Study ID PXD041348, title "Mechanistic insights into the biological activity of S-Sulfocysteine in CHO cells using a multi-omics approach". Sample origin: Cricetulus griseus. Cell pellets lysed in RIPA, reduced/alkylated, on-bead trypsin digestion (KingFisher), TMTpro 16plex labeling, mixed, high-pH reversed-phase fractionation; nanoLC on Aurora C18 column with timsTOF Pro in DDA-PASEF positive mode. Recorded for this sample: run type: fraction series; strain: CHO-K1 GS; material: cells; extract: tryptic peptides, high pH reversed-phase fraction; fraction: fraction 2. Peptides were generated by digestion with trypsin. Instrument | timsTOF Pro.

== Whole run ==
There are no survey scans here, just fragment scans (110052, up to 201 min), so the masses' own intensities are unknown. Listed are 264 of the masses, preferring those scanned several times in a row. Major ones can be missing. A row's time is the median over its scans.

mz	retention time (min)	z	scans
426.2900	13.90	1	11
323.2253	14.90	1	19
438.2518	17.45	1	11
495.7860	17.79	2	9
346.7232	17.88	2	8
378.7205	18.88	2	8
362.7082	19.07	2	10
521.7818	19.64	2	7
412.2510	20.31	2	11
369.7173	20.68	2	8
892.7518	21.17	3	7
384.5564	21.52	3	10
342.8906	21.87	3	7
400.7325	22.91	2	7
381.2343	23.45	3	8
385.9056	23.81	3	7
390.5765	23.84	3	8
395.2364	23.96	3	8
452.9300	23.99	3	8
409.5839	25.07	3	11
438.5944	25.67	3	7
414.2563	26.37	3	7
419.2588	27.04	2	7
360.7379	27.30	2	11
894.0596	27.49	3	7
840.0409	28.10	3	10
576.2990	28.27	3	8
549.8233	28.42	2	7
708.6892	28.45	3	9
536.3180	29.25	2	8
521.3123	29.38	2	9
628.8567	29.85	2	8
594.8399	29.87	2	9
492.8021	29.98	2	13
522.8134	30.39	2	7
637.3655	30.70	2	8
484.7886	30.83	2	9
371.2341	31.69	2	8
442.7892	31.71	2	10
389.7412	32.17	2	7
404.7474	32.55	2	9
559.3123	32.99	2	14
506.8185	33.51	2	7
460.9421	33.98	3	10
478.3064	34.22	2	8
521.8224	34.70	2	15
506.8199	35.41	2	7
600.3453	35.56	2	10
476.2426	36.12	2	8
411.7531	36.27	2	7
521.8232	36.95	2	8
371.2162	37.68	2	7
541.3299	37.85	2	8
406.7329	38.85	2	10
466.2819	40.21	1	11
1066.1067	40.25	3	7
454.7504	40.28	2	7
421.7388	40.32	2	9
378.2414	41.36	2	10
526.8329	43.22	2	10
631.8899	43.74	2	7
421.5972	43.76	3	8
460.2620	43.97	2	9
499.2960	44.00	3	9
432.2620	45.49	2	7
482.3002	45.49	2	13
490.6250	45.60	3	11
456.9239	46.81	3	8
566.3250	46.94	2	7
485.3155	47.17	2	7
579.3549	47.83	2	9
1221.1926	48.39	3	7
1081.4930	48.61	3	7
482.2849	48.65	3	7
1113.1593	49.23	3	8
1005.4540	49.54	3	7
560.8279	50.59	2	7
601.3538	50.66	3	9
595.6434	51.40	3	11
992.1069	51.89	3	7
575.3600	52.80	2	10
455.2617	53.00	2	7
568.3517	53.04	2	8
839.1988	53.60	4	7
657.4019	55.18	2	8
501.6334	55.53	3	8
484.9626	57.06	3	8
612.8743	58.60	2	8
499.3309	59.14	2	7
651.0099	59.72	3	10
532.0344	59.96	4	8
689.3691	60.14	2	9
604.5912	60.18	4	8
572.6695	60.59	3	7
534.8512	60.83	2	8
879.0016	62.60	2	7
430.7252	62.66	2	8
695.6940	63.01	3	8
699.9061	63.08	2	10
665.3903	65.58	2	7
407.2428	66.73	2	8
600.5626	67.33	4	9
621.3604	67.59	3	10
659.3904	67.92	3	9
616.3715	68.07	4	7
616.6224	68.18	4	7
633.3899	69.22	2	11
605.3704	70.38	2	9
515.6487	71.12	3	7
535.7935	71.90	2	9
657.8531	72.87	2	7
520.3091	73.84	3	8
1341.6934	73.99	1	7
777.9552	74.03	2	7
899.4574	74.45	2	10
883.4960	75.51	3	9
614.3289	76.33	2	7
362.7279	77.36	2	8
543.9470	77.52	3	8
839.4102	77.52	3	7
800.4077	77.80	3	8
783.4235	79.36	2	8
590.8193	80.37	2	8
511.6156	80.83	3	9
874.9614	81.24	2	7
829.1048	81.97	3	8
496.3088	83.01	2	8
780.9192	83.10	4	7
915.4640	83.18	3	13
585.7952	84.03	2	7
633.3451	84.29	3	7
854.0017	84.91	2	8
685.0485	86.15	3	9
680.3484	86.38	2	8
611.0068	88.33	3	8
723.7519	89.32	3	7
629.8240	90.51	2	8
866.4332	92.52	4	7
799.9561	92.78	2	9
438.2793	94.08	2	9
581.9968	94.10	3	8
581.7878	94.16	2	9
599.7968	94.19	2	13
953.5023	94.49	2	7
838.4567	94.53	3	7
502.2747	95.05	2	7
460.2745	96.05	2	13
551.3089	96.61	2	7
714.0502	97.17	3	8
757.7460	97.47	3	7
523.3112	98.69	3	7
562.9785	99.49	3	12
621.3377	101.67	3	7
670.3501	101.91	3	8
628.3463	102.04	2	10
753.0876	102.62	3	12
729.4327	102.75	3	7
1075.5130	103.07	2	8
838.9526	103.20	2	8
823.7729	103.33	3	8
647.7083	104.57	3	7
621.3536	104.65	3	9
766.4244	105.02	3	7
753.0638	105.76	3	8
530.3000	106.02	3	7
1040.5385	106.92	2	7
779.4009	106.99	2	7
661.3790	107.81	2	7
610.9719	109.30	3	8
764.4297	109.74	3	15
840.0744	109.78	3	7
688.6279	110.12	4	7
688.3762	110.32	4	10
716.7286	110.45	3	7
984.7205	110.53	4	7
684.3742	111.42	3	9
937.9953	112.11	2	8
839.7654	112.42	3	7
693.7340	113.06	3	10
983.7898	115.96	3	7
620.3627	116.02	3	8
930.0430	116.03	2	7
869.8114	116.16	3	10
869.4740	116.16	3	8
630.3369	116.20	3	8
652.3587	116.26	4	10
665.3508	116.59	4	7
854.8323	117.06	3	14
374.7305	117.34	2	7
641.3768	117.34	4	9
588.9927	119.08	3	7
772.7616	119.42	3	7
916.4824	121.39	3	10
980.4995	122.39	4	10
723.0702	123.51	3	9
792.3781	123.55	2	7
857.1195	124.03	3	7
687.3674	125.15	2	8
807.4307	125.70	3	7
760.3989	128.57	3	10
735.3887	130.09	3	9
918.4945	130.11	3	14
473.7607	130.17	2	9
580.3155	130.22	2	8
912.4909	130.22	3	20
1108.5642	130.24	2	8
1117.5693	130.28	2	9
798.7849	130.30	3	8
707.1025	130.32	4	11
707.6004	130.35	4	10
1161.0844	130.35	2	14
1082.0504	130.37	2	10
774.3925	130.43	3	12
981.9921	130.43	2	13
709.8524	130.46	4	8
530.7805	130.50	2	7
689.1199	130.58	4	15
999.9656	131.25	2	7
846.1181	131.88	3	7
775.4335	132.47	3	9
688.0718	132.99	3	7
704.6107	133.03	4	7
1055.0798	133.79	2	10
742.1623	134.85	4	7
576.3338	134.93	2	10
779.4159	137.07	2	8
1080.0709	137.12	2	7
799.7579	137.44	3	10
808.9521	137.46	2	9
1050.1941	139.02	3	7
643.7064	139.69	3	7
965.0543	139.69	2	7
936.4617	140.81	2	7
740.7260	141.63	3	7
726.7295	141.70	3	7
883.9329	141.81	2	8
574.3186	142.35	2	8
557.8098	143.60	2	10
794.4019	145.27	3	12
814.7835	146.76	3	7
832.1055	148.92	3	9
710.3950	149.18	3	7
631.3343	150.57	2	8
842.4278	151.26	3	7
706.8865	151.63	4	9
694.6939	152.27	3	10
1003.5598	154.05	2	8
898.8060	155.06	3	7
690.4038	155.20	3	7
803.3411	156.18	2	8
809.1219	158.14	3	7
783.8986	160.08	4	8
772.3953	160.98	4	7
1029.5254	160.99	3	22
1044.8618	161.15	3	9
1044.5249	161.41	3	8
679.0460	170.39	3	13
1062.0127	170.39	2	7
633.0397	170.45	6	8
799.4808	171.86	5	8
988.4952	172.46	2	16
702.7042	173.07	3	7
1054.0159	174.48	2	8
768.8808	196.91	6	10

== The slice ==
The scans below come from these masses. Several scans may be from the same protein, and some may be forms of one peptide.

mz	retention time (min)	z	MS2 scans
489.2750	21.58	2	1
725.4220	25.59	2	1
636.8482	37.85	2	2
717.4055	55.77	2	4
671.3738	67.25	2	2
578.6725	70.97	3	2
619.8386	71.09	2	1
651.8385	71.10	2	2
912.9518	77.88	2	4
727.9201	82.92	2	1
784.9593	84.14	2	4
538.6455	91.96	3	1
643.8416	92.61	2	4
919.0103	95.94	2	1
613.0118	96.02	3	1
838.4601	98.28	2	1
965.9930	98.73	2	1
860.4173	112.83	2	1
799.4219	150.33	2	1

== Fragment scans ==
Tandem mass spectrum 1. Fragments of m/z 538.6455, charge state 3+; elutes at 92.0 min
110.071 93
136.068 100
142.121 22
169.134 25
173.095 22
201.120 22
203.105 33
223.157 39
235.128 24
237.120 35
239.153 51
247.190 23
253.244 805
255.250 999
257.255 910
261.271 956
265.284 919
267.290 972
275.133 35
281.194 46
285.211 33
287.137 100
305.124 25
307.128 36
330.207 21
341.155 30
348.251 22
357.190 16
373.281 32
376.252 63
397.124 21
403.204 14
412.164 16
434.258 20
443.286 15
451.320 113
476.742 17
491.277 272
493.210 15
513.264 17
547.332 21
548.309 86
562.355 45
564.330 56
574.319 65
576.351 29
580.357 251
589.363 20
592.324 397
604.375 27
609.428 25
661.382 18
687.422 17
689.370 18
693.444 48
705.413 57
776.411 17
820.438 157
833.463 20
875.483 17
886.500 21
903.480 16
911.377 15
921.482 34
Best hit: (tmtpro)-ADTIDTIEK(tmtpro) (confidence 0.99)
Source protein: Ubiquitin carboxyl-terminal hydrolase (Usp15, A0A061IRA2)
What each peak is:
- 348.251: a1
- 376.252: b1
- 451.320: y1
- 491.277: b2
- 562.355: y2-H2O
- 564.330: a3
- 574.319: b3-H2O
- 580.357: y2
- 592.324: b3
- 693.444: y3
- 705.413: b4
- 820.438: b5
- 903.480: b6-H2O
- 921.482: b6

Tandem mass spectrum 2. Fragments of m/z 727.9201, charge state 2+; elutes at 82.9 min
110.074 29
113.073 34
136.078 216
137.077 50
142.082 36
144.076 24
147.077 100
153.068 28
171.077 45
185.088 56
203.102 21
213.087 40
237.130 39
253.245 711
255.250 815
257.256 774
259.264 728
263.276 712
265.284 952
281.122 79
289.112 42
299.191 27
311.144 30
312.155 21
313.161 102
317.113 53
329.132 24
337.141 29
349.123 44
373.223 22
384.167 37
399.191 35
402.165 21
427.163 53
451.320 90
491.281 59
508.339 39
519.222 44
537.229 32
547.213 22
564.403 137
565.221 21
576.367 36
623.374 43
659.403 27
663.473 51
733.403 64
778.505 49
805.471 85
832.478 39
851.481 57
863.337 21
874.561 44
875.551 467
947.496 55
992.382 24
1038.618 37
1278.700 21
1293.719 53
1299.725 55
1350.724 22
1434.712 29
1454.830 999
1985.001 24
Best hit: (tmtpro)-ADIEVDGK(tmtpro) (confidence 0.75)
Source protein: Transforming protein RhoA-like protein (H671_4g12612, A0A061I739), if the peptide is right
What each peak is:
- 451.320: y1
- 491.281: b2
- 508.339: y2
- 576.367: a3
- 623.374: y3
- 733.403: b4
- 832.478: b5
- 851.481: y5
- 947.496: b6
- 1454.830: parent

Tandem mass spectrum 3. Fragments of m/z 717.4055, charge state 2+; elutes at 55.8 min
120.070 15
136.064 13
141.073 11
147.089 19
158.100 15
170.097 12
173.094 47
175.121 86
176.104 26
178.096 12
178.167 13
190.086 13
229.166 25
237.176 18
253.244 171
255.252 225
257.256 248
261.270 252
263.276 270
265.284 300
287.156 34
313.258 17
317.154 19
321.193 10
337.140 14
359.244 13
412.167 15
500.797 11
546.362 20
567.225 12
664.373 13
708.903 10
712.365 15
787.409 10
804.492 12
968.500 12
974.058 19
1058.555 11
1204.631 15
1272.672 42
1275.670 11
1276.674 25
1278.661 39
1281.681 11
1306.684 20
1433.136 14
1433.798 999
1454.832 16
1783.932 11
Best hit: (tmtpro)-AAVTGQNEAIR (confidence 0.90)
Source protein: Ankyrin repeat domain-containing protein 16 (H671_3g8660, A0A061II23)
What each peak is:
- 175.121: y1
- 359.244: y3
- 546.362: b3
- 708.903: parent-NH3(2+)
- 787.409: y7
- 1058.555: y10

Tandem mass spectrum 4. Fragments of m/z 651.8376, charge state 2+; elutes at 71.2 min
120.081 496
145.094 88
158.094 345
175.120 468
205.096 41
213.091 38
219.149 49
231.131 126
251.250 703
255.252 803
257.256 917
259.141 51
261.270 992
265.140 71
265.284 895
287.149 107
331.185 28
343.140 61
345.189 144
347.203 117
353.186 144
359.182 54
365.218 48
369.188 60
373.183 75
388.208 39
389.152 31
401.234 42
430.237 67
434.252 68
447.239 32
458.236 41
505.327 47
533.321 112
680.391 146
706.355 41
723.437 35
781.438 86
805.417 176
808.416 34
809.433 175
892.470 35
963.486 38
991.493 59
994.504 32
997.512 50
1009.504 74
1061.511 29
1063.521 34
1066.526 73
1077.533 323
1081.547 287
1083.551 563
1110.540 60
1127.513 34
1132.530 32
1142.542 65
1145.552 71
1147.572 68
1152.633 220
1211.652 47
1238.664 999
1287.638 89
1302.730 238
Best hit: (tmtpro)-EVFEM(ox)ATR (confidence 0.99)
Source protein: Transforming protein RhoA-like protein (H671_4g12612, A0A061I739)
What each peak is:
- 120.081: F immonium
- 158.094: y1-NH3
- 175.120: y1
- 259.141: y2-NH3
- 347.203: y3
- 430.237: y4-CH4SO
- 434.252: b1
- 505.327: a2
- 533.321: b2
- 680.391: b3
- 781.438: a4
- 805.417: y7-CH4SO
- 809.433: b4
- 892.470: b5-CH4SO
- 1009.504: b6-H2O
- 1110.540: b7-H2O

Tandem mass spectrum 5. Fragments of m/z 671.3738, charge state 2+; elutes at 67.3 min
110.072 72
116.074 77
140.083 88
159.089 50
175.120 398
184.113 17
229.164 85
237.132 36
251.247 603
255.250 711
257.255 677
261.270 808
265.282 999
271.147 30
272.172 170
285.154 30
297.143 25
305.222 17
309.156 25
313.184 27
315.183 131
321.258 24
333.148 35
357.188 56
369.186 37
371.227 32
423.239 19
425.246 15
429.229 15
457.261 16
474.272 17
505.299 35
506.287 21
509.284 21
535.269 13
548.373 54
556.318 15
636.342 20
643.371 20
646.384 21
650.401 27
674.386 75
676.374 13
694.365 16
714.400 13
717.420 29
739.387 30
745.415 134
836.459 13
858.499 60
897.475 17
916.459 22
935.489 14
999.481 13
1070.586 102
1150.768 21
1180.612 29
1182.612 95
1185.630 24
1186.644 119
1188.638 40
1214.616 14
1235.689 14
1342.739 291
Best hit: (tmtpro)-SGGPAAIPDPR (confidence 0.90)
Source protein: Dedicator of cytokinesis protein 8 isoform X2 (Dock8, A0A9J7JGN6)
What each peak is:
- 175.120: y1
- 272.172: y2
- 369.186: y3-H2O
- 506.287: b3
- 646.384: a5
- 674.386: b5
- 717.420: a6
- 745.415: b6
- 836.459: y8
- 858.499: b7
- 1070.586: b9

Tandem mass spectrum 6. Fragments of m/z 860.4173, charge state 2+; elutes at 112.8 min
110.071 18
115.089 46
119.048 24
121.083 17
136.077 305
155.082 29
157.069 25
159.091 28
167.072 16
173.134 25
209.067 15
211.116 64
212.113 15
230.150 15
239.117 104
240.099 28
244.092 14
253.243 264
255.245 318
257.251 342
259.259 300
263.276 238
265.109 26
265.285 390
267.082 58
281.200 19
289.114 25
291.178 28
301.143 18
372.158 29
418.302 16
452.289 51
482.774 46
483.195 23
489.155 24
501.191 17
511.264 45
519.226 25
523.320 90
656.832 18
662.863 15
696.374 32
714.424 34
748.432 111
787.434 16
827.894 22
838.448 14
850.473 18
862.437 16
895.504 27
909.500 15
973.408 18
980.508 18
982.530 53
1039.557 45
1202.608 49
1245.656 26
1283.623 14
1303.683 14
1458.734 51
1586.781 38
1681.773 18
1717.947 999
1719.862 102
Best hit: (tmtpro)-FAPQFSGYQQQD (confidence 0.95)
Source protein: Ubiquitin carboxyl-terminal hydrolase (Usp15, A0A061IRA2)
What each peak is:
- 136.077: Y immonium
- 244.092: y2-H2O
- 372.158: y3-H2O
- 452.289: b1
- 501.191: y4-NH3
- 523.320: b2
- 748.432: b4
- 895.504: b5
- 982.530: b6
- 1039.557: b7
- 1202.608: b8
- 1458.734: b10
- 1586.781: b11

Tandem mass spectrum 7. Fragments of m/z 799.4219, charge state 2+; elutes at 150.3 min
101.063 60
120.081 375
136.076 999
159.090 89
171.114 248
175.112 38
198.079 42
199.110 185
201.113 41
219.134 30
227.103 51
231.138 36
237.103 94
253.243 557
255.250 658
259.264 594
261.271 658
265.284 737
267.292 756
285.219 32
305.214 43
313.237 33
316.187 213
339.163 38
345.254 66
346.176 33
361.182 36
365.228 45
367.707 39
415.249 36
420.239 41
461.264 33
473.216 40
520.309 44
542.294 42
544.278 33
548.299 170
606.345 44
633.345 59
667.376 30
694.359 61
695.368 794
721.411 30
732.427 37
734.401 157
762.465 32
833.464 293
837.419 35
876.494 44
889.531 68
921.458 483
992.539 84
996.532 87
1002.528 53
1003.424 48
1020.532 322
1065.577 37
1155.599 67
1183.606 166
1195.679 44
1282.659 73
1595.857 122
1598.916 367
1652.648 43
Best hit: (tmtpro)-DQFPEVYVPTV (confidence 0.99)
Source protein: Transforming protein RhoA-like protein (H671_4g12612, A0A061I739)
What each peak is:
- 120.081: F immonium
- 136.076: Y immonium
- 219.134: y2
- 305.214: whole tag
- 316.187: y3
- 415.249: y4
- 420.239: b1
- 520.309: a2
- 548.299: b2
- 667.376: a3
- 695.368: b3
- 921.458: b5
- 992.539: a6
- 1002.528: b6-H2O
- 1020.532: b6
- 1155.599: a7
- 1183.606: b7
- 1282.659: b8

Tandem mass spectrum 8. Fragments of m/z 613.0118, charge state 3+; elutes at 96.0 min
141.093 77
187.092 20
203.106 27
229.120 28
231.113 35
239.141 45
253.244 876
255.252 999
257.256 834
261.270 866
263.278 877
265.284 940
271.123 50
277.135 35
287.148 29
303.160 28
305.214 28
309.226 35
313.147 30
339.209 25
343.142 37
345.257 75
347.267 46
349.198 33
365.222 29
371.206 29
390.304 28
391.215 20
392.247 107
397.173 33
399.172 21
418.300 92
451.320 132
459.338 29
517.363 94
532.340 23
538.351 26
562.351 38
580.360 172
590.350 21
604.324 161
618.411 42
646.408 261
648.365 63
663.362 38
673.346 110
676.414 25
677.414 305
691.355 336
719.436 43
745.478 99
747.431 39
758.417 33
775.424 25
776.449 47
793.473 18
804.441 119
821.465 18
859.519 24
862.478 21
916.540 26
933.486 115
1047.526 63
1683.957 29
Best hit: (tmtpro)-SPDSLENIPEK(tmtpro) (confidence 0.99)
Source protein: Transforming protein RhoA-like protein (H671_4g12612, A0A061I739)
What each peak is:
- 305.214: whole tag
- 339.209: y3(2+)
- 392.247: b1
- 451.320: y1
- 562.351: y2-H2O
- 580.360: y2
- 604.324: b3
- 663.362: a4
- 673.346: b4-H2O
- 677.414: y3
- 691.355: b4
- 776.449: a5
- 804.441: b5
- 933.486: b6
- 1047.526: b7

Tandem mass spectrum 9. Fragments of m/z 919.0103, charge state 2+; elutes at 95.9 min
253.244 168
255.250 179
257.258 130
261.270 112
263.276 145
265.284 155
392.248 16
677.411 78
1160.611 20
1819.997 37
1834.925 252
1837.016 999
Best hit: (tmtpro)-SPDSLENIPEK(tmtpro) (confidence 0.60)
Source protein: Transforming protein RhoA-like protein (H671_4g12612, A0A061I739), if the peptide is right
What each peak is:
- 392.248: b1
- 677.411: y3
- 1160.611: b8
- 1837.016: parent

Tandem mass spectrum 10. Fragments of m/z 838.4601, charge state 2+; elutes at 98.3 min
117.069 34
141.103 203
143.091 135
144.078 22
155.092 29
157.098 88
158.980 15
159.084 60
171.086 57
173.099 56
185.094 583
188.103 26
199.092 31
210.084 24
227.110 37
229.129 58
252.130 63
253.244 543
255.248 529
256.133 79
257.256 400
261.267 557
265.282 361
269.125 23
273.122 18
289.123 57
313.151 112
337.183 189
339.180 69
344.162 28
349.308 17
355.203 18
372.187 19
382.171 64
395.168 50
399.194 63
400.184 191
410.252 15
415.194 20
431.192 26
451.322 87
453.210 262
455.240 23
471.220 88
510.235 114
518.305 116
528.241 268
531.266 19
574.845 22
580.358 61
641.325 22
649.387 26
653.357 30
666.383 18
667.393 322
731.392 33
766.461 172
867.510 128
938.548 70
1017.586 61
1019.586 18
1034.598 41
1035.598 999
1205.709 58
Best hit: (ac)-AAAGSAGLPATVSEK(tmtpro) (confidence 0.99)
Source protein: Ran-binding protein 6 (Ranbp6, A0A061I9B2)
What each peak is:
- 157.098: a2
- 185.094: b2
- 256.133: b3
- 273.122: GSAG internal
- 313.151: b4
- 372.187: a5
- 382.171: b5-H2O
- 400.184: b5
- 451.322: y1
- 453.210: b6-H2O
- 471.220: b6
- 510.235: b7-H2O
- 518.305: y7(2+)
- 528.241: b7
- 574.845: y8(2+)
- 580.358: y2
- 641.325: b8
- 649.387: y3-H2O
- 667.393: y3
- 766.461: y4
- 867.510: y5
- 938.548: y6
- 1017.586: y7-H2O
- 1035.598: y7
- 1205.709: y9

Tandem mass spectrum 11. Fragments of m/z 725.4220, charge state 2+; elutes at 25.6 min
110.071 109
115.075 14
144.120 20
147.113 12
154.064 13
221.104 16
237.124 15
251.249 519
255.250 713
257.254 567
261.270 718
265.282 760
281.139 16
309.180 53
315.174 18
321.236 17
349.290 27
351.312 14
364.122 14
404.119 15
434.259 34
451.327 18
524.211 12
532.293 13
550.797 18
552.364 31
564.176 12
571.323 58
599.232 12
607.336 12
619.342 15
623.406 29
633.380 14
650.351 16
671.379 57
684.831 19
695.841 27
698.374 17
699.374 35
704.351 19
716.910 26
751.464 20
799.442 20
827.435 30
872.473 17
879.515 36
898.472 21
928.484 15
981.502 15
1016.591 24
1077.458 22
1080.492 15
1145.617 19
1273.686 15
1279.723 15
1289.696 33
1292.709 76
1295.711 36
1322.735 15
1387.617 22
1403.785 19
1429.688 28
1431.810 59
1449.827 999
Best hit: (tmtpro)-EHQQATK(tmtpro) (confidence 0.90)
Source protein: Ubiquitin carboxyl-terminal hydrolase (Usp15, A0A061IRA2)
What each peak is:
- 110.071: H immonium
- 434.259: b1
- 451.327: y1
- 552.364: y2
- 571.323: b2
- 623.406: y3
- 671.379: a3
- 699.374: b3
- 716.910: parent-NH3(2+)
- 751.464: y4
- 799.442: a4
- 827.435: b4
- 879.515: y5
- 898.472: b5
- 981.502: b6-H2O
- 1016.591: y6
- 1449.827: parent

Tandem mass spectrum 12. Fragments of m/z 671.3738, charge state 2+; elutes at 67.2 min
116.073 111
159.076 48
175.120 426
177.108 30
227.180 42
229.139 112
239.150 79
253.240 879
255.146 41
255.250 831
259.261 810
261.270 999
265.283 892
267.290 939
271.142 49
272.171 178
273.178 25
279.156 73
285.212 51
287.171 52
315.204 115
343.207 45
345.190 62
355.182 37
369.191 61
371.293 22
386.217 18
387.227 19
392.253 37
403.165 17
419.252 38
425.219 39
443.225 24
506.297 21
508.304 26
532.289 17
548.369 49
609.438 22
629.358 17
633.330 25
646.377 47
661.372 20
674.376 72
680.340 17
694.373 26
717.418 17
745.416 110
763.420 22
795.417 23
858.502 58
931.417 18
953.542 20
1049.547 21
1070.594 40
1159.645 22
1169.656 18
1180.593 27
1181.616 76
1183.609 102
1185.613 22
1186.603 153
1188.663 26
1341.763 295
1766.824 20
Same precursor as scan 5 and at about the same time. The peaks in common include that scan's b3, b5, b6, b7, b9, y1 and y2.
Best hit: (tmtpro)-SGGPAAIPDPR (confidence 0.90)
Source protein: Dedicator of cytokinesis protein 8 isoform X2 (Dock8, A0A9J7JGN6)
What each peak is:
- 175.120: y1
- 255.146: y2-NH3
- 272.171: y2
- 369.191: y3-H2O
- 392.253: b1
- 506.297: b3
- 674.376: b5
- 745.416: b6
- 858.502: b7
- 1070.594: b9

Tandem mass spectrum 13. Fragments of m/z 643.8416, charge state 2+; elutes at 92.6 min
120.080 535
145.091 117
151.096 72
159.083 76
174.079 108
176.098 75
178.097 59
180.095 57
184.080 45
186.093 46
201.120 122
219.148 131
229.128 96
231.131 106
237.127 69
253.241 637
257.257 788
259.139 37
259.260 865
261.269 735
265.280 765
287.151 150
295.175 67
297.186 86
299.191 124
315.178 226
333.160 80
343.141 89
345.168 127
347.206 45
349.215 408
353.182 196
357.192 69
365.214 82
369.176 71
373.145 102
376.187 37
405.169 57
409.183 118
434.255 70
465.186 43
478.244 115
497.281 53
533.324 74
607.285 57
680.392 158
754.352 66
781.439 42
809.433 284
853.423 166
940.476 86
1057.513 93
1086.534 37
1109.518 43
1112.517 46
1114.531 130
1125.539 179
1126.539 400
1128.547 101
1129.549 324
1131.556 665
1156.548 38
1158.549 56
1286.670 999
Against scan 4, the neutral mass is about 15.99 Da lighter. Shared peaks include scan 4's b1, b2, b3, b4 and y3.
Best hit: (tmtpro)-EVFEMATR (confidence 0.90)
Source protein: Transforming protein RhoA-like protein (H671_4g12612, A0A061I739)
What each peak is:
- 120.080: F immonium
- 259.139: y2-NH3
- 347.206: y3
- 434.255: b1
- 478.244: y4
- 533.324: b2
- 607.285: y5
- 680.392: b3
- 754.352: y6
- 781.439: a4
- 809.433: b4
- 853.423: y7
- 940.476: b5
- 1286.670: parent

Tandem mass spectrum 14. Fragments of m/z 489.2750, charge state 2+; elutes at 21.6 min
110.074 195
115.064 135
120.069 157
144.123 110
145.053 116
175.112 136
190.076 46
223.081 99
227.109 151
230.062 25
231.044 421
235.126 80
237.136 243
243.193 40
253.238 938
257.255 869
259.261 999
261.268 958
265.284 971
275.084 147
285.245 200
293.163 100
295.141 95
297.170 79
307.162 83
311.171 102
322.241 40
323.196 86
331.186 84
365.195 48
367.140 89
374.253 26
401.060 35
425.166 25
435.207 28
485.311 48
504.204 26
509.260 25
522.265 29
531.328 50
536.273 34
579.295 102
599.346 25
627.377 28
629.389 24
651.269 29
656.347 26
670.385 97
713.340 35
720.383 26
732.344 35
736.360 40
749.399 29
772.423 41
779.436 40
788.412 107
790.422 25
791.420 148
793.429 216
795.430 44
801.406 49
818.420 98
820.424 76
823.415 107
Best hit: no peptide assigned

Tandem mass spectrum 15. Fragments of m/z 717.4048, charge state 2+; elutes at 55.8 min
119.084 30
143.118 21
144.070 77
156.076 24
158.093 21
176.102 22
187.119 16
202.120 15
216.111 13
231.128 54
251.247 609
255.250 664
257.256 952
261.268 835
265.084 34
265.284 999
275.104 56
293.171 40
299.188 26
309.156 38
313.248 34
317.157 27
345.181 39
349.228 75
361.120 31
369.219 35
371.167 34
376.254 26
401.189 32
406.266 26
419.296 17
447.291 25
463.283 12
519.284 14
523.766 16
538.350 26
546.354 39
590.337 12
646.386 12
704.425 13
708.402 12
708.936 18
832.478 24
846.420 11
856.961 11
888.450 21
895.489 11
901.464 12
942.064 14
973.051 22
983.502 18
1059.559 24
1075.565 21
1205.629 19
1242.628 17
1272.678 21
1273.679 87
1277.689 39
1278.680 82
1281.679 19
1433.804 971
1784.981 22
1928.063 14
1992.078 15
Best hit: (tmtpro)-AAVTGQNEAIR (confidence 0.90)
Source protein: Ankyrin repeat domain-containing protein 16 (H671_3g8660, A0A061II23)
What each peak is:
- 158.093: y1-NH3
- 376.254: b1
- 419.296: a2
- 447.291: b2
- 546.354: b3
- 704.425: b5
- 708.402: parent-H2O(2+)
- 832.478: b6
- 888.450: y8
- 1075.565: b8
- 1433.804: parent

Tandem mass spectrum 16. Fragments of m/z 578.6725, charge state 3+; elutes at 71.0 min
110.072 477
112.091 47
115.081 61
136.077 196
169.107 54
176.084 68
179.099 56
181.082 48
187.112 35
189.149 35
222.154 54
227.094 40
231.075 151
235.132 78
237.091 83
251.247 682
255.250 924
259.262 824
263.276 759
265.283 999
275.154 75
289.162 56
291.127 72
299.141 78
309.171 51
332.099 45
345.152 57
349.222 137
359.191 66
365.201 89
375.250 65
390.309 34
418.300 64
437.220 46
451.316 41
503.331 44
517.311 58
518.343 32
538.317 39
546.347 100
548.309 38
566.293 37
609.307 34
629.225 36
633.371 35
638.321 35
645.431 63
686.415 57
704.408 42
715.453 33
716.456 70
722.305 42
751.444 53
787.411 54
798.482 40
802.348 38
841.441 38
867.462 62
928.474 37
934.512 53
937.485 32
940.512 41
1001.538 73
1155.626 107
Best hit: (tmtpro)-IQVAHEDSVK(tmtpro) (confidence 0.90)
Source protein: Cullin-7 isoform X1 (Cul7, A0A9J7J2Q4)
What each peak is:
- 110.072: H immonium
- 390.309: a1
- 418.300: b1
- 451.316: y1
- 546.347: b2
- 645.431: b3
- 716.456: b4
- 1001.538: y6-NH3

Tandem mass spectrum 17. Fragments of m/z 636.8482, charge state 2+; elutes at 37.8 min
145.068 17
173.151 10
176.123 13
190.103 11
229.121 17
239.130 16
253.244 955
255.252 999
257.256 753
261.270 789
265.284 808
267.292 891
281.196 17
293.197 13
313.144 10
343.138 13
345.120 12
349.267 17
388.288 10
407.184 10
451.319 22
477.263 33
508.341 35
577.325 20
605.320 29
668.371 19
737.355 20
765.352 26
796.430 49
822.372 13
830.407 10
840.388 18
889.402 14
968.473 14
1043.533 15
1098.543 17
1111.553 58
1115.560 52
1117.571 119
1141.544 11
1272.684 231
Best hit: (tmtpro)-GDGAC(cam)GK(tmtpro) (confidence 0.65)
Source protein: Transforming protein RhoA-like protein (H671_4g12612, A0A061I739), if the peptide is right
What each peak is:
- 451.319: y1
- 477.263: b2
- 508.341: y2
- 577.325: a4
- 605.320: b4
- 668.371: y3
- 737.355: a5
- 765.352: b5
- 796.430: y5
- 822.372: b6
- 1272.684: parent

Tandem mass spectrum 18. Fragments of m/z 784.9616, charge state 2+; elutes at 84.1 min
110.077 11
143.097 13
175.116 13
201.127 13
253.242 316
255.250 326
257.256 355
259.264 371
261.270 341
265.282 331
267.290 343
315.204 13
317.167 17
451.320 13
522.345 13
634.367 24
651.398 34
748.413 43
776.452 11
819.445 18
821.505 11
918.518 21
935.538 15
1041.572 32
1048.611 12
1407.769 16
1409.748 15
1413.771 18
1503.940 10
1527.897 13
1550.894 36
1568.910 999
Best hit: (tmtpro)-TDLNAVEAK(tmtpro) (confidence 0.90)
Source protein: O-phosphoseryl-tRNA(Sec) selenium transferase (Sepsecs, A0A8C2MZL5)
What each peak is:
- 451.320: y1
- 634.367: b3
- 651.398: y3
- 748.413: b4
- 776.452: parent-NH3(2+)
- 819.445: b5
- 821.505: y5
- 918.518: b6
- 935.538: y6
- 1568.910: parent

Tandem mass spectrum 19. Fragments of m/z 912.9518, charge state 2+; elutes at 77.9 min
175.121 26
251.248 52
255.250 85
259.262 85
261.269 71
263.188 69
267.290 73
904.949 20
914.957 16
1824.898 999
Best hit: (tmtpro)-LC(cam)ENGNMNNVVTR (confidence 0.60)
Source protein: Ubiquitin carboxyl-terminal hydrolase (Usp15, A0A061IRA2), if the peptide is right
What each peak is:
- 175.121: y1
- 1824.898: parent

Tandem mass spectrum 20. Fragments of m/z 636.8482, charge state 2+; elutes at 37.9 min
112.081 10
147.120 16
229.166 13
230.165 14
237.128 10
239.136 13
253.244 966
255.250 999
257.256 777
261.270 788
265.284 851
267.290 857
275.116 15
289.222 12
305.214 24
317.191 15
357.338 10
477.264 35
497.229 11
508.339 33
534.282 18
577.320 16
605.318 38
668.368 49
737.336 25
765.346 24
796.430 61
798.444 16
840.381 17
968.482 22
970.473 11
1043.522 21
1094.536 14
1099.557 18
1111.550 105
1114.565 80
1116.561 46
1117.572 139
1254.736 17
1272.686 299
Best hit: (tmtpro)-GDGAC(cam)GK(tmtpro) (confidence 0.60)
Source protein: Transforming protein RhoA-like protein (H671_4g12612, A0A061I739), if the peptide is right
What each peak is:
- 305.214: whole tag
- 477.264: b2
- 508.339: y2
- 534.282: b3
- 577.320: a4
- 605.318: b4
- 668.368: y3
- 765.346: b5
- 796.430: y5
- 1272.686: parent

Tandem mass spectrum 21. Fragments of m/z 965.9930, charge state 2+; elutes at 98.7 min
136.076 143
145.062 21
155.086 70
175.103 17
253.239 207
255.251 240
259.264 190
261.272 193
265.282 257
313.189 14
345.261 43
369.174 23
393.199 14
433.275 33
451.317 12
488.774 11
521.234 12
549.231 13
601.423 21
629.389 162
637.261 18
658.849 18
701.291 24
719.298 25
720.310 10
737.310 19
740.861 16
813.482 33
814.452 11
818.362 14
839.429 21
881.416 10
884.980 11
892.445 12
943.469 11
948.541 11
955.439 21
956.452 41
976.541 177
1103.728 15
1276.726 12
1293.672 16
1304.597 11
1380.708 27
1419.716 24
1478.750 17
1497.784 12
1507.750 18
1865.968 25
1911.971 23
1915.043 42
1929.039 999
Best hit: no confident match

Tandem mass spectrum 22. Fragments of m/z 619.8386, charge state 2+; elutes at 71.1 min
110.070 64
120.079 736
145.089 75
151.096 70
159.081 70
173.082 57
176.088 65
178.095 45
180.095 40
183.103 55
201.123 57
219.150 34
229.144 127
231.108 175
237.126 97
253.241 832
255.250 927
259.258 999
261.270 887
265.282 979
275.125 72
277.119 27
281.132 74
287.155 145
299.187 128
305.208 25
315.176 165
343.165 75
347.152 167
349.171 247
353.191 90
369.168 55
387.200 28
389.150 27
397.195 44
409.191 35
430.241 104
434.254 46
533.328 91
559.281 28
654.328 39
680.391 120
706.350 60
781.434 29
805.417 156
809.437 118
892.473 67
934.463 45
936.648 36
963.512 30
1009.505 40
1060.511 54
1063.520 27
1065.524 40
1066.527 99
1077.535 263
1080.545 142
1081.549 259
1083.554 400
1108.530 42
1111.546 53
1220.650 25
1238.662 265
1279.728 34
Best hit: (tmtpro)-EVFET(-h2o)ATR (confidence 0.20); (tmtpro)-EVFETAT(-h2o)R (confidence 0.20)
These differ only in where the modification sits.
Source protein: a variant or close relative of Transforming protein RhoA-like protein (H671_4g12612, A0A061I739), if the peptide is right
What each peak is (first sequence):
- 120.079: F immonium
- 430.241: y4
- 434.254: b1
- 533.328: b2
- 559.281: y5
- 680.391: b3
- 706.350: y6
- 805.417: y7
- 809.437: b4
- 892.473: b5
- 963.512: b6
- 1238.662: parent

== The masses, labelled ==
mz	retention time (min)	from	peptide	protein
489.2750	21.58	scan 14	unknown	-
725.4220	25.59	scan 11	(tmtpro)-EHQQATK(tmtpro)	Usp15
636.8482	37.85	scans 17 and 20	(tmtpro)-GDGAC(cam)GK(tmtpro) (uncertain)	Transforming protein RhoA-like protein (A0A061I739), if the peptide is right
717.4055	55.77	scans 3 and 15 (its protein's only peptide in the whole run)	(tmtpro)-AAVTGQNEAIR	Ankyrin repeat domain-containing protein 16 (A0A061II23) (rests on one peptide)
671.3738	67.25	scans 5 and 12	(tmtpro)-SGGPAAIPDPR	Dock8
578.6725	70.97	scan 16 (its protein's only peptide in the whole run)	(tmtpro)-IQVAHEDSVK(tmtpro)	Cul7 (rests on one peptide)
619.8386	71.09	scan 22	(tmtpro)-EVFET(-h2o)ATR (only a guess)	a variant or close relative of Transforming protein RhoA-like protein (A0A061I739), if the peptide is right
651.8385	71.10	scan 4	(tmtpro)-EVFEM(ox)ATR	Transforming protein RhoA-like protein (A0A061I739)
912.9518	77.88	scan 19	(tmtpro)-LC(cam)ENGNMNNVVTR (uncertain)	Usp15, if the peptide is right
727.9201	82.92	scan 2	(tmtpro)-ADIEVDGK(tmtpro) (uncertain)	Transforming protein RhoA-like protein (A0A061I739), if the peptide is right
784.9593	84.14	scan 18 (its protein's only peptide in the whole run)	(tmtpro)-TDLNAVEAK(tmtpro)	Sepsecs (rests on one peptide)
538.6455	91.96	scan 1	(tmtpro)-ADTIDTIEK(tmtpro)	Usp15
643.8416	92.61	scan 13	(tmtpro)-EVFEMATR	Transforming protein RhoA-like protein (A0A061I739)
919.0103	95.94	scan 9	(tmtpro)-SPDSLENIPEK(tmtpro) (uncertain)	Transforming protein RhoA-like protein (A0A061I739), if the peptide is right
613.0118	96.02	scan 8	(tmtpro)-SPDSLENIPEK(tmtpro)	Transforming protein RhoA-like protein (A0A061I739)
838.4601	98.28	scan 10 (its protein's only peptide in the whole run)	(ac)-AAAGSAGLPATVSEK(tmtpro)	Ranbp6 (rests on one peptide)
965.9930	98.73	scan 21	unknown	-
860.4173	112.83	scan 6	(tmtpro)-FAPQFSGYQQQD	Usp15
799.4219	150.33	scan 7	(tmtpro)-DQFPEVYVPTV	Transforming protein RhoA-like protein (A0A061I739)

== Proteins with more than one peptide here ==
- Scans 1, 6 and 11: 3 peptides of Ubiquitin carboxyl-terminal hydrolase (Usp15, A0A061IRA2). These scans cover residues 155-163, 369-380 and 814-820 of its 981 residues. Scan 19 may belong here too.
- Scans 4, 7, 8 and 13: 3 peptides of Transforming protein RhoA-like protein (H671_4g12612, A0A061I739). These scans cover residues 53-63, 113-123 and 194-201 of its 218 residues. Scans 2, 9, 17, 20 and 22 may belong here too.